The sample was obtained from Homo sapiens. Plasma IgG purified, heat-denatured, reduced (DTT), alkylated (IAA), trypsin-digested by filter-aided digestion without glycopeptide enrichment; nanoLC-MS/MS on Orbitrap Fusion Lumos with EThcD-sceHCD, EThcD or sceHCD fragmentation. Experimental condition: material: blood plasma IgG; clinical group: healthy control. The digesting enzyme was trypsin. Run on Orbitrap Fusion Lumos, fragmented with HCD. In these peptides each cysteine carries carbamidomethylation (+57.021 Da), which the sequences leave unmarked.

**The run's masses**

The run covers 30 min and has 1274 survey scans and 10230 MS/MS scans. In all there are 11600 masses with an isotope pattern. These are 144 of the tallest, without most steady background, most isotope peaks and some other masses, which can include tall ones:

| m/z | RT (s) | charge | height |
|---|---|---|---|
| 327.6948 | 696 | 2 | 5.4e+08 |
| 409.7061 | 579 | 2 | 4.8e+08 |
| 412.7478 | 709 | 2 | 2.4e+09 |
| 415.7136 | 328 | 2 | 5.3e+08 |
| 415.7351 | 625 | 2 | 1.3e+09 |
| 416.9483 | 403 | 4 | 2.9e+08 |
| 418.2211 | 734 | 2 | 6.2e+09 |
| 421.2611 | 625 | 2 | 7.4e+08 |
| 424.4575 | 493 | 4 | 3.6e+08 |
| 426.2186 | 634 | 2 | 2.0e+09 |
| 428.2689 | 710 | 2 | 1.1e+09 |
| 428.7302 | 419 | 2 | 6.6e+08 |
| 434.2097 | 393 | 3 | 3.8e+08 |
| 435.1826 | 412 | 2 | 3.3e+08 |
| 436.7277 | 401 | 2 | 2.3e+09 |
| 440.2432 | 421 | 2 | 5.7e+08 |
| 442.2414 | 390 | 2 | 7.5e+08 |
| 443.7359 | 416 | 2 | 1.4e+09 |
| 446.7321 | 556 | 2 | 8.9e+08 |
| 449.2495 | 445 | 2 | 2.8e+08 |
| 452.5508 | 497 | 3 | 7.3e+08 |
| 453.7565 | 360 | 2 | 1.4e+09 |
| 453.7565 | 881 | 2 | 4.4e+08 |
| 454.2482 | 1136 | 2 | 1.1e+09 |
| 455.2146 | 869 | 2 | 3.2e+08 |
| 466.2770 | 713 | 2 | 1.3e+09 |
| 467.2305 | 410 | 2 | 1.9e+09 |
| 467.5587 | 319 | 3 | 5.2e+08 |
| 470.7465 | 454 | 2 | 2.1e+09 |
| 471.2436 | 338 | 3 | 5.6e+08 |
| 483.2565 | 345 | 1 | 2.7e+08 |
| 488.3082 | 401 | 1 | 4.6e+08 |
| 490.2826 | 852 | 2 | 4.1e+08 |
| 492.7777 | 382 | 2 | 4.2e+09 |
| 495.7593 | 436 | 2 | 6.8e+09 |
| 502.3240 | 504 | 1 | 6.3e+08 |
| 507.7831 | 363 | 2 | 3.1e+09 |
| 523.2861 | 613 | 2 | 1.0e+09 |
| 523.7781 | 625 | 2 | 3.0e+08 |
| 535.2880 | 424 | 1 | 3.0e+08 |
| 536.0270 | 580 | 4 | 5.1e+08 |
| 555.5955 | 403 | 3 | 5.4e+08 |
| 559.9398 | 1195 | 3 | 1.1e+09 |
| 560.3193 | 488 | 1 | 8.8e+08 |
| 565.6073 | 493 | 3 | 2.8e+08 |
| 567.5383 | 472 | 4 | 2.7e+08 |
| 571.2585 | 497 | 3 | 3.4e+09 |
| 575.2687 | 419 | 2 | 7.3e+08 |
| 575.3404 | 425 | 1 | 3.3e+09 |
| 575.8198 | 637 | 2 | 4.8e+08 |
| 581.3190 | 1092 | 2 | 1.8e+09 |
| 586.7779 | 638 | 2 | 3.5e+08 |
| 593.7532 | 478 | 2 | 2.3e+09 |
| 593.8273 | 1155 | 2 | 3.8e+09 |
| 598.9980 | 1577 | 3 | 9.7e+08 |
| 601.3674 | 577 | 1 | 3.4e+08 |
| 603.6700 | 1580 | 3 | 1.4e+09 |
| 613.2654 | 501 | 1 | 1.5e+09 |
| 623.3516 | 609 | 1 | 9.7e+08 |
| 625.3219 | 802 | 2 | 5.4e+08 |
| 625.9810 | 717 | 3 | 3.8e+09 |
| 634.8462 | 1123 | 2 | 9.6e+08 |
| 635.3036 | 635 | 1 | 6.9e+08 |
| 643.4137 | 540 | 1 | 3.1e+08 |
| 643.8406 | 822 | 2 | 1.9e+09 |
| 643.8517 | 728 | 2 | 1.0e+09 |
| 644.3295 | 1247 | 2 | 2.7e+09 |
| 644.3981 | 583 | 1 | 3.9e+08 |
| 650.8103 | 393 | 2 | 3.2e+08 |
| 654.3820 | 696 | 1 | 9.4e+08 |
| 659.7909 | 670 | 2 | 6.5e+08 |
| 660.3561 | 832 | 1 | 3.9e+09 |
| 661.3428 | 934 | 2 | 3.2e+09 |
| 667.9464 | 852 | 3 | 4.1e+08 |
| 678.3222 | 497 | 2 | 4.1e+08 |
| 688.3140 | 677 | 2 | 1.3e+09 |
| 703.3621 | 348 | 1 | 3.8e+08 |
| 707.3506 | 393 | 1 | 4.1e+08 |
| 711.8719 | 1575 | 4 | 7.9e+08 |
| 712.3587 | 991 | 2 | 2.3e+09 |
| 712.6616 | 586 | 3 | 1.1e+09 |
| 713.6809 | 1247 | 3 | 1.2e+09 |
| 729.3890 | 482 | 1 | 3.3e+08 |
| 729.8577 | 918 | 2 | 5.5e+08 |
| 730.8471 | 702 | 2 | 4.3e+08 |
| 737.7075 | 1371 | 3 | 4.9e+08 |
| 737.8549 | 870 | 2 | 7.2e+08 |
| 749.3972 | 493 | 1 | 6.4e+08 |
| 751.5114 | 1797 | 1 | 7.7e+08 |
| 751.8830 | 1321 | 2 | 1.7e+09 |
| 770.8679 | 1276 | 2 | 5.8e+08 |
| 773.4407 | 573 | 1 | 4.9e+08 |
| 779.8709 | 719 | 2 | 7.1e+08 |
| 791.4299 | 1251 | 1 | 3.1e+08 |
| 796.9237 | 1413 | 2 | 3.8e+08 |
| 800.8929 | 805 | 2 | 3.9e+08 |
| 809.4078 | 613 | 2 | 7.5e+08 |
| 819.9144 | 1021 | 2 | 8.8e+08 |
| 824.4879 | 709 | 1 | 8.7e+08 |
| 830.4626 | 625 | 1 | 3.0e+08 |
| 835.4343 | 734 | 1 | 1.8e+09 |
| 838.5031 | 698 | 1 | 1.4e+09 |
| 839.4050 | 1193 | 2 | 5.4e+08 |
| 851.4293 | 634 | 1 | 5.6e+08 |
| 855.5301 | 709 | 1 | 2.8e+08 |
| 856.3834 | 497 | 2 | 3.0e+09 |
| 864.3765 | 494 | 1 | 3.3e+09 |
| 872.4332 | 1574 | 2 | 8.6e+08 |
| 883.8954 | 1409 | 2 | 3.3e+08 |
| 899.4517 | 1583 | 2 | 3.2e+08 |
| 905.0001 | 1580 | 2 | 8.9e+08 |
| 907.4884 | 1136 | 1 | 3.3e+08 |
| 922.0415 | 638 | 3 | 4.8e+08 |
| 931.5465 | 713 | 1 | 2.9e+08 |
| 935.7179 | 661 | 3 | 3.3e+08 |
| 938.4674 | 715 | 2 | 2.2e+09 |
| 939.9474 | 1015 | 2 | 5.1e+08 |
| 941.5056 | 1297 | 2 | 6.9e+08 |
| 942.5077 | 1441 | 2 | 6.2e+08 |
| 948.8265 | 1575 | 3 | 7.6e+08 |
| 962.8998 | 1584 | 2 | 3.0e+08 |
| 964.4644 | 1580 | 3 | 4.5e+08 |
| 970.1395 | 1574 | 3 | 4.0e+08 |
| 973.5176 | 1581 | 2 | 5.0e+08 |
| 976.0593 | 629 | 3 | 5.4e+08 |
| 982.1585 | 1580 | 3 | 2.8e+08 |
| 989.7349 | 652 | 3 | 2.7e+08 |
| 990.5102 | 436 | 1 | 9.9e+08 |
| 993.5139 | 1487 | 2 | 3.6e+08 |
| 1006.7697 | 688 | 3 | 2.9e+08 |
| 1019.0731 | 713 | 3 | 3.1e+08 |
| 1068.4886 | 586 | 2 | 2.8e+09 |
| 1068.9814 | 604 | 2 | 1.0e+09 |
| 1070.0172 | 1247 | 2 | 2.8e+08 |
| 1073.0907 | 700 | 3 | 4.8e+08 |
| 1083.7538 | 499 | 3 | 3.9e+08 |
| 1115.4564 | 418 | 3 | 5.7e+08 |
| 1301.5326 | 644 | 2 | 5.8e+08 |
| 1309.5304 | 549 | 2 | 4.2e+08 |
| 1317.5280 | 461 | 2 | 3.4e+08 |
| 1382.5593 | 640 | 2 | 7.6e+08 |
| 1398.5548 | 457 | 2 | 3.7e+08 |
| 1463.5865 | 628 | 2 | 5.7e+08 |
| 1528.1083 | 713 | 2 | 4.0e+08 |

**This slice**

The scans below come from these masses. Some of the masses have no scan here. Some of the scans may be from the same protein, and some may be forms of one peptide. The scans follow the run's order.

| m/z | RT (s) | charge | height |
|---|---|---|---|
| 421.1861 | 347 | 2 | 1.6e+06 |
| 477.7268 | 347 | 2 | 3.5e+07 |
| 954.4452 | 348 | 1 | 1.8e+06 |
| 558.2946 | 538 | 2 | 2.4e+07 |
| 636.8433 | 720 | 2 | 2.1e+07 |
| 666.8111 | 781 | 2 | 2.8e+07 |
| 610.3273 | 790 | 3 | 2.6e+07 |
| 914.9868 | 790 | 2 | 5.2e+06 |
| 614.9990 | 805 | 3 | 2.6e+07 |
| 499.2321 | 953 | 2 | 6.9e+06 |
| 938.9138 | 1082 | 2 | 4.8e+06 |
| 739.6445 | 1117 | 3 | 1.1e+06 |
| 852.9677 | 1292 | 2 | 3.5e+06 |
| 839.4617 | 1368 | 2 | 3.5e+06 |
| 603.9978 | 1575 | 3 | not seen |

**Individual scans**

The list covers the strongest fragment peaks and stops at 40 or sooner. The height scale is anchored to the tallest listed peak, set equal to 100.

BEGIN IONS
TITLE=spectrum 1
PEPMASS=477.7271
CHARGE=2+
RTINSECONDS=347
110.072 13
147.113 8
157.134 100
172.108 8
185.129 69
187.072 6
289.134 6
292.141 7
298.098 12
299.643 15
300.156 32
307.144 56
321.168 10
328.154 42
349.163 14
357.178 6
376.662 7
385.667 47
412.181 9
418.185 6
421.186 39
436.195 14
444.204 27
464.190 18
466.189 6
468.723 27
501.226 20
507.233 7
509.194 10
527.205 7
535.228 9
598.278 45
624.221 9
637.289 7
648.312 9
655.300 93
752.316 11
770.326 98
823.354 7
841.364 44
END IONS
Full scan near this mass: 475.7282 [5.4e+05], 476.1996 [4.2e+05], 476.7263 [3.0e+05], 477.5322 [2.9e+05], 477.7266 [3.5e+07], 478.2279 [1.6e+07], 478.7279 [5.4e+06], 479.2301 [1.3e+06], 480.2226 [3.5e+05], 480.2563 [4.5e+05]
Labelled peaks: H immonium 110.072; y1 147.113; a2 157.134; b2 185.129; internal-AD 187.072; y2-H2O 289.134; internal-PGH 292.141; internal-HC 298.098; y5^2 299.643; b3 300.156; y2 307.144; y6^2 328.154; internal-GPGH 349.163; b4 357.178; y7-H2O^2 376.662; y7^2 385.667; y8-H2O^2 412.181; y8^2 421.186; y3 444.204; parent-H2O^2 468.723; y4 501.226; y5 598.278; b7 648.312; y6 655.300; y7-H2O 752.316; y7 770.326; y8-H2O 823.354; y8 841.364
Potential peptides:
#1 LADGPGHCK (very high, 99%)

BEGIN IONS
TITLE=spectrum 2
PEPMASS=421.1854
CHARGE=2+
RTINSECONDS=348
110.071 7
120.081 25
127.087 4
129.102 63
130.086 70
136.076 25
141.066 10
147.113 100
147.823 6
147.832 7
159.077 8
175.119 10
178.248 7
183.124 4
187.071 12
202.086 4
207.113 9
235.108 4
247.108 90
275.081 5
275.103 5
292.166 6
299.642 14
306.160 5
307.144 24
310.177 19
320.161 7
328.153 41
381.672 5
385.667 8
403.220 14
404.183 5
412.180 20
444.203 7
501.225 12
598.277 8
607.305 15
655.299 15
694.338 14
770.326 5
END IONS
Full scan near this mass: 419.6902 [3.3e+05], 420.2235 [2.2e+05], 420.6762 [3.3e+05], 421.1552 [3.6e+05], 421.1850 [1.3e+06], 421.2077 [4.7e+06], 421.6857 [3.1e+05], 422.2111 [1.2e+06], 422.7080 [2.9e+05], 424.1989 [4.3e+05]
Compared with scan 1, this peptide measures about 113.08 Da lighter. The two peak together, so the shorter may have broken off the longer in the ion source. Shared peaks include scan 1's y3, y4, y5, y5^2, y6, y6^2, y7 and y7^2. Shifted by that mass: scan 1's b3 to 187.071 (b2 here).
Labelled peaks: H immonium 110.071; y1-H2O 129.102; y1-NH3 130.086; y1 147.113; a2 159.077; b2 187.071; y5^2 299.642; y2 307.144; y6^2 328.153; y7^2 385.667; parent-H2O^2 412.180; y3 444.203; y4 501.225; y5 598.277; y6 655.299; y7 770.326
Potential peptides:
#1 ADGPGHCK (very high, 99%)

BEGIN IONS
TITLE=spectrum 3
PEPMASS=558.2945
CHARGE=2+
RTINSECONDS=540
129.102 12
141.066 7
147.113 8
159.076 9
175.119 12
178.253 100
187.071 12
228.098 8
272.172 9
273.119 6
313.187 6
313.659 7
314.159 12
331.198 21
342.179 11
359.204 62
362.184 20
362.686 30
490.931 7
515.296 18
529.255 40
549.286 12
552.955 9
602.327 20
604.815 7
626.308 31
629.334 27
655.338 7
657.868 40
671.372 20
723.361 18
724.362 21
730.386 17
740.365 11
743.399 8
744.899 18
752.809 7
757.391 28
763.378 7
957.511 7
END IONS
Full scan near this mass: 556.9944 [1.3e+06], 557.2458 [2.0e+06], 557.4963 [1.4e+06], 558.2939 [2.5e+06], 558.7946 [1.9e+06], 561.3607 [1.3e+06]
Labelled peaks: b2-H2O 141.066; b2 159.076; y1 175.119; b3 273.119; y3-NH3 342.179; y3 359.204; y5 515.296; parent-H2O^2 549.286; y6 602.327; y7 730.386; b8-NH3 740.365; b8 757.391; y9 957.511
Potential peptides:
#1 ASNLQSGVPSR (very high, 99%)

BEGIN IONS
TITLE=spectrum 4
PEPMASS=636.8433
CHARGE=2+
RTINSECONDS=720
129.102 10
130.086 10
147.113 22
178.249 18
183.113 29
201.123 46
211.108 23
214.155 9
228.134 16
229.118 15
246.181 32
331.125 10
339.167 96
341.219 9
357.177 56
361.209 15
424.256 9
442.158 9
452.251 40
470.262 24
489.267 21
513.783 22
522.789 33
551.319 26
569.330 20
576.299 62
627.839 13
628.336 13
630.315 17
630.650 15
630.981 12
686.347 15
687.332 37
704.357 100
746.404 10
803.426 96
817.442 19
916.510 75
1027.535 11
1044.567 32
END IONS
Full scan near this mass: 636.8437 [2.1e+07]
Labelled peaks: y1-H2O 129.102; y1-NH3 130.086; y1 147.113; a2 201.123; b2-H2O 211.108; internal-VQ 228.134; b2 229.118; b3-H2O 339.167; b3 357.177; y10-H2O^2 513.783; y10^2 522.789; parent-H2O^2 627.839; parent-NH3^2 628.336; y8 817.442; y9 916.510; y10-NH3 1027.535; y10 1044.567
Potential peptides:
#1 Q(+0.98)VQVEGLSGNIK (moderate, 75%)

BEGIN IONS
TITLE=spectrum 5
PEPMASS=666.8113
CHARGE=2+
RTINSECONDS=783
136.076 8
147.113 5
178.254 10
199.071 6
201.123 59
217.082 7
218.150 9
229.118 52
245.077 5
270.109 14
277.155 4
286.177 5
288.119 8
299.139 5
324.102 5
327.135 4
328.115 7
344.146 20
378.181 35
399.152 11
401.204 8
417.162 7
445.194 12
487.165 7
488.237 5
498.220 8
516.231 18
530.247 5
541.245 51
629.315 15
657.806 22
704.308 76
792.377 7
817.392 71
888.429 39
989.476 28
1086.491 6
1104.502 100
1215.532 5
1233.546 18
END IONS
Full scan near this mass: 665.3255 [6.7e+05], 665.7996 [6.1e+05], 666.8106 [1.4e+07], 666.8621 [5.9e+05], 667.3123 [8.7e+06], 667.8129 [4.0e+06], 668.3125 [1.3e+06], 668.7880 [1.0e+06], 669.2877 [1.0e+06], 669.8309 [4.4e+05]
Labelled peaks: none made
Potential peptides: unassigned

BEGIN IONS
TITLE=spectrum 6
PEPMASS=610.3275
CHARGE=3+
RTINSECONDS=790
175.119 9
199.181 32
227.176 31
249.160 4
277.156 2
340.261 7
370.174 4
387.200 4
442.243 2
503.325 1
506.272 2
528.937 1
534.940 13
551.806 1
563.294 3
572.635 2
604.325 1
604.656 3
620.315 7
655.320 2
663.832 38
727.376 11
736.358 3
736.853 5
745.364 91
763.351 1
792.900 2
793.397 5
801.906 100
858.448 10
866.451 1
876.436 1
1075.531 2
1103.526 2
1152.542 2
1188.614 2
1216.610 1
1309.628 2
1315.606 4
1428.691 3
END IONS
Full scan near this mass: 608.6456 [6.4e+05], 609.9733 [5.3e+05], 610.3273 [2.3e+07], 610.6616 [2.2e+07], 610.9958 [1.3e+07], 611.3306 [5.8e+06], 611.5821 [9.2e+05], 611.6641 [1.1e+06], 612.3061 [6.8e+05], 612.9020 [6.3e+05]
Labelled peaks: y1 175.119; a2 199.181; b2 227.176; internal-IY-CO 249.160; internal-IY 277.156; b3 340.261; y3-NH3 370.174; y3 387.200; y8^2 442.243; b4 503.325; y9^2 506.272; y14^3 534.940; b9^2 551.806; y10^2 563.294; y15^3 572.635; parent-H2O^3 604.325; parent-NH3^3 604.656; y11^2 620.315; y12-NH3^2 655.320; y12^2 663.832; y7 727.376; y13-H2O^2 736.358; y13-NH3^2 736.853; y13^2 745.364; y14-H2O^2 792.900; y14-NH3^2 793.397; y14^2 801.906; y15^2 858.448; y8-NH3 866.451; y12-NH3 1309.628
Potential peptides:
#1 LLIYSNNQRPSGVPDR (very high, 99%)

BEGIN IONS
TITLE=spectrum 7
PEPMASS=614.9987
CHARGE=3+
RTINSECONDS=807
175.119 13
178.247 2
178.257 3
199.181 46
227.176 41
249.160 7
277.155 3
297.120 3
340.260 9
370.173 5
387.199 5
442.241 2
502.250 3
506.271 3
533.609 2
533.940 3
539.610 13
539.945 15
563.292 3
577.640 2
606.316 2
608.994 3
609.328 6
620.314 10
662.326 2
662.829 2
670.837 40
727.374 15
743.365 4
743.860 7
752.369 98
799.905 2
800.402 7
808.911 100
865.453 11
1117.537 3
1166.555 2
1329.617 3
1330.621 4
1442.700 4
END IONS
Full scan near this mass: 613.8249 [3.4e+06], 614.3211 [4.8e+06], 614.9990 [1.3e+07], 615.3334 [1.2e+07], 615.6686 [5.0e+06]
Labelled peaks: none made
Potential peptides: not identified

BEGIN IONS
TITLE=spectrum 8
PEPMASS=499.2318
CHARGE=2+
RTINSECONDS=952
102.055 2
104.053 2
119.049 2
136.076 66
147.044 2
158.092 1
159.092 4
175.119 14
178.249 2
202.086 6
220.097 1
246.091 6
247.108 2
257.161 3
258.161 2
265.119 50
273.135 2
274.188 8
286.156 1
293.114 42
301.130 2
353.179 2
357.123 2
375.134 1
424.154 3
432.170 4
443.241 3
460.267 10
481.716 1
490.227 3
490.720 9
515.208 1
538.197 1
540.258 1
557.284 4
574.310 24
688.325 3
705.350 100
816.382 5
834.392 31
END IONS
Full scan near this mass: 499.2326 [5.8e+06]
Labelled peaks: E immonium 102.055; M immonium 104.053; Y immonium 136.076; y1-NH3 158.092; W immonium 159.092; y1 175.119; internal-MN 246.091; y2-NH3 257.161; internal-WV-CO 258.161; a2 265.119; internal-NW-CO 273.135; y2 274.188; internal-WV 286.156; b2 293.114; internal-NW 301.130; y5^2 353.179; internal-EMN-H2O 357.123; internal-EMN 375.134; b3 424.154; internal-MNW 432.170; y3-NH3 443.241; y3 460.267; parent-H2O^2 490.227; parent-NH3^2 490.720; b4 538.197; y4-NH3 557.284; y4 574.310; y5-NH3 688.325; y5 705.350; y6-H2O 816.382; y6 834.392
Potential peptides:
#1 YEMNWVR (very high, 99%)

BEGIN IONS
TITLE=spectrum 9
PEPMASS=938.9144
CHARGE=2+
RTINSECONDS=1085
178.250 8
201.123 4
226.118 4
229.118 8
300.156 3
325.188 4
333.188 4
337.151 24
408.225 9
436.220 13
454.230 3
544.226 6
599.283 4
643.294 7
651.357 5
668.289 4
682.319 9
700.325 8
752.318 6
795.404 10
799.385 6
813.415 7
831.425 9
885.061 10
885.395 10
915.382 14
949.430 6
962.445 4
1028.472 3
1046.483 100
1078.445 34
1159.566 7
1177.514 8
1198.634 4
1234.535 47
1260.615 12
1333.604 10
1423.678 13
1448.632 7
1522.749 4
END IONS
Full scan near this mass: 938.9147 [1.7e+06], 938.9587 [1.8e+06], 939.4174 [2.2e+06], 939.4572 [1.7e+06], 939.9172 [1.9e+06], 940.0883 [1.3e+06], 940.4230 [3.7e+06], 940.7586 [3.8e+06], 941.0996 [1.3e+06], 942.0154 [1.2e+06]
Labelled peaks: a2 201.123; b2 229.118; b3 300.156; b5 544.226; b6 643.294; y5 752.318; b8 799.385; y6 915.382; b9 962.445; y7 1078.445; y8 1177.514; y9 1234.535; y10 1333.604; y11 1448.632
Potential peptides:
#1 VEAEDVGVYYCM(+15.99)QQR(+14.02) (high, 85%)

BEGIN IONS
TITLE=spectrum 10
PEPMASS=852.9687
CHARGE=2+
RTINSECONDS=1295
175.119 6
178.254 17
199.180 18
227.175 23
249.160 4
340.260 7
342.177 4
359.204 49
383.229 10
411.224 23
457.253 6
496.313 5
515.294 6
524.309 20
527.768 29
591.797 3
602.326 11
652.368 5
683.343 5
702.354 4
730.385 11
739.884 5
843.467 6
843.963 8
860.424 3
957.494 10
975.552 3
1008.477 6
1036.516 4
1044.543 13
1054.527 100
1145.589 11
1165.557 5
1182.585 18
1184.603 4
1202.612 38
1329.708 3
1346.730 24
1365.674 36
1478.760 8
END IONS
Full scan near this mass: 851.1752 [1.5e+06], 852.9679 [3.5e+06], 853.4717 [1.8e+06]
Against scan 3, the neutral mass is about 589.35 Da heavier. The peaks in common include that scan's y1, y3, y5, y6 and y7. Moved by the same mass: that scan's b8 to 1346.730 (b13 here).
Labelled peaks: y1 175.119; a2 199.180; b2 227.175; b3 340.260; y3-NH3 342.177; y3 359.204; y5 515.294; y6 602.326; y13^2 683.343; y7 730.385; y14^2 739.884; y8 843.467; parent-H2O^2 843.963; b9 975.552; y10 1044.543; y12-H2O 1184.603; y12 1202.612; b13-NH3 1329.708; b13 1346.730; y13 1365.674; y14 1478.760
Potential peptides:
#1 LLIYSASNLQSGVPSR (very high, 99%)

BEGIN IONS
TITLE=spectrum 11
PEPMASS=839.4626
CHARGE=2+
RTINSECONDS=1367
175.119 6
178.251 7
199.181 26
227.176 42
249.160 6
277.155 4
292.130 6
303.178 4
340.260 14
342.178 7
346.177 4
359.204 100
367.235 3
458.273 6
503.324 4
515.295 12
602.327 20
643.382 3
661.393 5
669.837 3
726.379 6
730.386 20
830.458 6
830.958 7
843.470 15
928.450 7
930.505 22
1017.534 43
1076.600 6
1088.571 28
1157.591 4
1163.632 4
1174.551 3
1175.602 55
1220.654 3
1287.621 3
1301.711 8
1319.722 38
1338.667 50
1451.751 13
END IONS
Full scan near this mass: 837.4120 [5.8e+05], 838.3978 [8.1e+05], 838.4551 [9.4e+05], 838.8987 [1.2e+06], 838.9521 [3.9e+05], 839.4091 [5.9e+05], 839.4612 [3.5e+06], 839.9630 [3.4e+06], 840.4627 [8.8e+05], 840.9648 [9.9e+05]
Labelled peaks: none made
Potential peptides: no confident match

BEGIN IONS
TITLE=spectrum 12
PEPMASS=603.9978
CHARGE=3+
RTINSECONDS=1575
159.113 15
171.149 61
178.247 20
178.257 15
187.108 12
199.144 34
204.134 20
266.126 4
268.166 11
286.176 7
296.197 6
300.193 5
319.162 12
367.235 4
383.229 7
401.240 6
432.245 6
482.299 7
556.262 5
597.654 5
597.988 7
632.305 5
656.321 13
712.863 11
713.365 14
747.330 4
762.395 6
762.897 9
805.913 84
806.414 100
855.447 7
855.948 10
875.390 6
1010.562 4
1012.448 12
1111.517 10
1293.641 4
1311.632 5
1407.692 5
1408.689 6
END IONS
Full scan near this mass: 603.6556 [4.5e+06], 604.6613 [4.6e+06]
Labelled peaks: a2 171.149; y2-NH3 187.108; b2 199.144; y2 204.134; b3-H2O 268.166; b3 286.176; b4-H2O 367.235; parent-H2O^3 597.988; y12^2 713.365; y13^2 762.897; y14^2 806.414; y15^2 855.948; y12-H2O 1407.692; y12-NH3 1408.689
Potential peptides:
#1 VVSVLTVVHQDW(+15.99)LNGK (very low, 35%)

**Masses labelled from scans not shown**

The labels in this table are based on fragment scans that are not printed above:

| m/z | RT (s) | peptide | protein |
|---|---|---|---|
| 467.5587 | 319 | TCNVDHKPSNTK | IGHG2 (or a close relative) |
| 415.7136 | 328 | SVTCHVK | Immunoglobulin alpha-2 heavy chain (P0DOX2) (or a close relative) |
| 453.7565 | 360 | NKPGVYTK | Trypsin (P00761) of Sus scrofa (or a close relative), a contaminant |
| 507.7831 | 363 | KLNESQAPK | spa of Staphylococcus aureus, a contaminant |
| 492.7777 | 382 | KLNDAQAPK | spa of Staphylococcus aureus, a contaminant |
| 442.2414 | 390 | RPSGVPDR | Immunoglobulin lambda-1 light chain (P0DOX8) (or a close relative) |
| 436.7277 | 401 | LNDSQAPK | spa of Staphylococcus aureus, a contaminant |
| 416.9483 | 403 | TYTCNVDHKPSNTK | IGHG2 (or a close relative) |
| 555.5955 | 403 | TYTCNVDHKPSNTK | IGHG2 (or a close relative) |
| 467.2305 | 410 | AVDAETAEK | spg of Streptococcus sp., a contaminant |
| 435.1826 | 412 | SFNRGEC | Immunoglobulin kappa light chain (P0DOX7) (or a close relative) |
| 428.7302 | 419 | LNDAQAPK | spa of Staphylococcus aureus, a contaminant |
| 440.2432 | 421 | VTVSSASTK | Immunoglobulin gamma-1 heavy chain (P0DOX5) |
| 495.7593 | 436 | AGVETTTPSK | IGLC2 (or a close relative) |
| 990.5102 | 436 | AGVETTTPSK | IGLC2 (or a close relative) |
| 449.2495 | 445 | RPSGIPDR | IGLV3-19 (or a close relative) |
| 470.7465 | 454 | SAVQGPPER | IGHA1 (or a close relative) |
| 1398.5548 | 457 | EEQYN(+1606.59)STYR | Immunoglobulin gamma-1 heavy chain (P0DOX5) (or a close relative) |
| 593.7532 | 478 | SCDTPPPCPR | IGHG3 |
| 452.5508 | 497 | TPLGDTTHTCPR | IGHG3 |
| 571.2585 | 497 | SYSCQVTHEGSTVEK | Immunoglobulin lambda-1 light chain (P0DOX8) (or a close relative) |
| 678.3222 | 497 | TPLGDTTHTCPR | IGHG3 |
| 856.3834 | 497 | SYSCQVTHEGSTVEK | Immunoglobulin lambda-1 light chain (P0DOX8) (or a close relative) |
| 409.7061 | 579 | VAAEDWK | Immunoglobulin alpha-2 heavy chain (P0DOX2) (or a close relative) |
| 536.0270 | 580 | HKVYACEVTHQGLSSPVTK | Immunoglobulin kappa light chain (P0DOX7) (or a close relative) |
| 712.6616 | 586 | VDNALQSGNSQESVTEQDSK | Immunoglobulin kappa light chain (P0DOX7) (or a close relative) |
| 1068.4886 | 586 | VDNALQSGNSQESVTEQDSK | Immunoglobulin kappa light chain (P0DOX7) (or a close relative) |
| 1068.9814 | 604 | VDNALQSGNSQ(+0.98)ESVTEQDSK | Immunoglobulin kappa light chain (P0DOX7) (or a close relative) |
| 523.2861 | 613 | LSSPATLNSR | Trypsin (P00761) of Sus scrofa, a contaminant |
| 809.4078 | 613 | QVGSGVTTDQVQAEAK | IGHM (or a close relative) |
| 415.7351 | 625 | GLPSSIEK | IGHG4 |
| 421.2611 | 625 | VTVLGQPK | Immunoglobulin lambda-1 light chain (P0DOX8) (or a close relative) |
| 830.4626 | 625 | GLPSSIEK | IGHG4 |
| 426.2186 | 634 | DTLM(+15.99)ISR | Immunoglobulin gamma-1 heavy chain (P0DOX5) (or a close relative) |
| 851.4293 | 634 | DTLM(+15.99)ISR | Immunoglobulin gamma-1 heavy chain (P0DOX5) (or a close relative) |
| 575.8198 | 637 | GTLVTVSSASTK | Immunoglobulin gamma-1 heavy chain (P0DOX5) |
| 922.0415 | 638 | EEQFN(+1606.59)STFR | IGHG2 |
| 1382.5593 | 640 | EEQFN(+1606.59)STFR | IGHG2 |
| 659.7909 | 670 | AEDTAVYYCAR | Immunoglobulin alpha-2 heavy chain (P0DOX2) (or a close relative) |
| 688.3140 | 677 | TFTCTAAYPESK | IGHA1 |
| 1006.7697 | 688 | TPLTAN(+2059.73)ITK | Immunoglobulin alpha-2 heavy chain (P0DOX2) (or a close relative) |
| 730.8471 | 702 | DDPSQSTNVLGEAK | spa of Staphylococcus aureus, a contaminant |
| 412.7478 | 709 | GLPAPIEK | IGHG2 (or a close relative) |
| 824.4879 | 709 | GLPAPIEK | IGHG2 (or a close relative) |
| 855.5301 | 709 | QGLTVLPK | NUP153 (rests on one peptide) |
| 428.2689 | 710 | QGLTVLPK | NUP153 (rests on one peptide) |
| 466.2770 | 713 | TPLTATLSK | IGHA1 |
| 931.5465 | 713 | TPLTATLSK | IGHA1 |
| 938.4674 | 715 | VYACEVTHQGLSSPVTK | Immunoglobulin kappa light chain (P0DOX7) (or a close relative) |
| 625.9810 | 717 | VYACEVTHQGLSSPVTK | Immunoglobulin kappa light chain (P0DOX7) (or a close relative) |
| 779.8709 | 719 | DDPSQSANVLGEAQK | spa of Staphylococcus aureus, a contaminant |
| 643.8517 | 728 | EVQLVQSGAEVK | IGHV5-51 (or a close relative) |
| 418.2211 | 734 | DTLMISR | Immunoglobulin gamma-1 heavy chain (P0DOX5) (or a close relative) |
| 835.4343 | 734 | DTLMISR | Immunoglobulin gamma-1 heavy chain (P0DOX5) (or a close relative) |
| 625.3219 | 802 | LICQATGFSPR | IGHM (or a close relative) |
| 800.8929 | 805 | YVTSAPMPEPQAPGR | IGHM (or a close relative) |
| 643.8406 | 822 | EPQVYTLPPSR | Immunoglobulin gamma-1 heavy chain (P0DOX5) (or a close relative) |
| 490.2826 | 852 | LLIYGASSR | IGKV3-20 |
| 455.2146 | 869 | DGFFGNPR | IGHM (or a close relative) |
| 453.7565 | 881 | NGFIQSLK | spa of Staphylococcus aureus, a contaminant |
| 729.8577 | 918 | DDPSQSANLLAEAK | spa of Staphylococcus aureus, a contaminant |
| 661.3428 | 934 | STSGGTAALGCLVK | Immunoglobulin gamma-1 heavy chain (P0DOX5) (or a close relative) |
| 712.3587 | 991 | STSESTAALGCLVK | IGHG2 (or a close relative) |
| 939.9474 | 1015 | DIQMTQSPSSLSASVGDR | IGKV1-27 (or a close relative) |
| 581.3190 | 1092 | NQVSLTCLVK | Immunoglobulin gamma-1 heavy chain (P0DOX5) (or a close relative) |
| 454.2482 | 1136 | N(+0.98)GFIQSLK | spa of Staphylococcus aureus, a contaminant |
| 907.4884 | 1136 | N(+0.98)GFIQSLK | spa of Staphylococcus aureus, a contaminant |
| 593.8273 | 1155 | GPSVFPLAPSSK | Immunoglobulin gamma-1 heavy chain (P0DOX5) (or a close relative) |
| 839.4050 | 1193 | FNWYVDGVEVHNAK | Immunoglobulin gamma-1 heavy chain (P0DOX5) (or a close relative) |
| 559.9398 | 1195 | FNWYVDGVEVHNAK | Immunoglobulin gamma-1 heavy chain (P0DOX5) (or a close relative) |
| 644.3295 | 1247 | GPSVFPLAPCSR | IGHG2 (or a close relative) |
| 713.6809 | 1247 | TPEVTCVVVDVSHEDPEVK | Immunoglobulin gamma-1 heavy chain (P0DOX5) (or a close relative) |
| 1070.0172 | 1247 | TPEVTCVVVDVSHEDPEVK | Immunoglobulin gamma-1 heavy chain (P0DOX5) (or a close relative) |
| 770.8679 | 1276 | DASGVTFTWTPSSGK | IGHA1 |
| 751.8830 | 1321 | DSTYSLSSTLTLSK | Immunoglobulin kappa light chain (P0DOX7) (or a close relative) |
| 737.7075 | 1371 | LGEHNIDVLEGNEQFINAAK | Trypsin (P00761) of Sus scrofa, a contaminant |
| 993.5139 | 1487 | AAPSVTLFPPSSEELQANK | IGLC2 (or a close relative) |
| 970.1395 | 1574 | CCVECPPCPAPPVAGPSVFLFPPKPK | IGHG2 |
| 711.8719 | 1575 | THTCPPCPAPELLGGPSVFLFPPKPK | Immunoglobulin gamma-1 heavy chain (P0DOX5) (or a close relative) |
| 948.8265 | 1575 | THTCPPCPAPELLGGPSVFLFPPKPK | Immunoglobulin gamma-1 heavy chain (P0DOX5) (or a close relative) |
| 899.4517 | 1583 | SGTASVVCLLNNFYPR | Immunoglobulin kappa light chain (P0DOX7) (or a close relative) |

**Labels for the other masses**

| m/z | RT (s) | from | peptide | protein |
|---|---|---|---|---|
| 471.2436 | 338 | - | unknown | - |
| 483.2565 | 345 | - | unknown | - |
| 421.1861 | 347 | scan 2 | ADGPGHCK | CD5L |
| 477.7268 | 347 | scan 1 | LADGPGHCK | CD5L |
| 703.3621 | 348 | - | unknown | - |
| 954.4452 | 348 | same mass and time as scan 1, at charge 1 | LADGPGHCK | CD5L |
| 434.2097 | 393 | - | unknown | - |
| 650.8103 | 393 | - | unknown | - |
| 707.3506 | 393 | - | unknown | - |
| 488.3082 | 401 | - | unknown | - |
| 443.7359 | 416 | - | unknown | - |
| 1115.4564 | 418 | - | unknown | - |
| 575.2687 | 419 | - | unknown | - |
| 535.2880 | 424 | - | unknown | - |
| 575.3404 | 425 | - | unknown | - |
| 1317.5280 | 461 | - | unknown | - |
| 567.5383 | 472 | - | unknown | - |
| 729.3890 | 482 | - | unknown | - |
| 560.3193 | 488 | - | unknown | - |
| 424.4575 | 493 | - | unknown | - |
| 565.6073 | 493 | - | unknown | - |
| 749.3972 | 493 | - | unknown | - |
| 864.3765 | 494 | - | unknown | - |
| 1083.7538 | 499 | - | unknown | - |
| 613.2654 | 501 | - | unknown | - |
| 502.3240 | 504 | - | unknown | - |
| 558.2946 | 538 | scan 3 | ASNLQSGVPSR | IGKV1-37 |
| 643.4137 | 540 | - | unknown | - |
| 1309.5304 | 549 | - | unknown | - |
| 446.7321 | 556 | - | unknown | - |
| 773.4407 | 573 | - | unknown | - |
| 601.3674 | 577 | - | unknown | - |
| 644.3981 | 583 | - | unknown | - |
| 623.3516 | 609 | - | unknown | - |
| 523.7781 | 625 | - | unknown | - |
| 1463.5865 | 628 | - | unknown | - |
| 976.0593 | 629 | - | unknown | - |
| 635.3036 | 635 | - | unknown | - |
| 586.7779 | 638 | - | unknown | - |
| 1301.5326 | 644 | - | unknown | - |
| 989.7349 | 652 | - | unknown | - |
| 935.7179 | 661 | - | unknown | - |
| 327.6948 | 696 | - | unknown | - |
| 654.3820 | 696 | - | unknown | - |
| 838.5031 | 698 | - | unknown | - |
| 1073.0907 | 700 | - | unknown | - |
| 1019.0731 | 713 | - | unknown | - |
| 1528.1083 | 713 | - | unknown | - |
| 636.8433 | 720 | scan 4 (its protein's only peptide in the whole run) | Q(+0.98)VQVEGLSGNIK (uncertain) | GRIA2, if the peptide is right (rests on one peptide) |
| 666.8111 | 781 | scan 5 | unknown | - |
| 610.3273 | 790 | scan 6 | LLIYSNNQRPSGVPDR | IGLV1-44 (or a close relative) |
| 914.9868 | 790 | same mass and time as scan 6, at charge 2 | LLIYSNNQRPSGVPDR | IGLV1-44 (or a close relative) |
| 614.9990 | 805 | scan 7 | unknown | - |
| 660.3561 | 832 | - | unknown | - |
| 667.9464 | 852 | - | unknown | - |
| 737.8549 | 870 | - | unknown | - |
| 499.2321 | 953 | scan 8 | YEMNWVR | IGHV3-48 |
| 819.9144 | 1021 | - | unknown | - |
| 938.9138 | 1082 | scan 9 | VEAEDVGVYYCM(+15.99)QQR(+14.02) | - |
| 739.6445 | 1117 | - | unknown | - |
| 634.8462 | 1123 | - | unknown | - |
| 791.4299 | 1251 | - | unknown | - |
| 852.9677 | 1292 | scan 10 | LLIYSASNLQSGVPSR | IGKV1-37 |
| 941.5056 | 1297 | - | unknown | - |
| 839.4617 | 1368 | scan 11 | unknown | - |
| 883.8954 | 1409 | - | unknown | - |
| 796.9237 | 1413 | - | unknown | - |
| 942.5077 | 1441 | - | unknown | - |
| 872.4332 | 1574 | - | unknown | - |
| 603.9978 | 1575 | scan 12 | VVSVLTVVHQDW(+15.99)LNGK (only a guess) | IGHG2, if the peptide is right |
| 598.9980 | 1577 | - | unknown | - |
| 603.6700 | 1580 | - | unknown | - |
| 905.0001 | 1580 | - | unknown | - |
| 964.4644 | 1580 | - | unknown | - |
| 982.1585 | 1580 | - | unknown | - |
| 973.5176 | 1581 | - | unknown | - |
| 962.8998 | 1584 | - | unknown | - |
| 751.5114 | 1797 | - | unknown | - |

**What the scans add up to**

- Scans 1 and 2: 2 peptides of CD5 antigen-like (CD5L, O43866). These scans cover residues 140-148 of its 347 residues.
- Scans 3 and 10: 2 peptides of Probable non-functional immunoglobulinn kappa variable 1-37 (IGKV1-37, A0A075B6S9). These scans cover residues 68-83 of its 117 residues.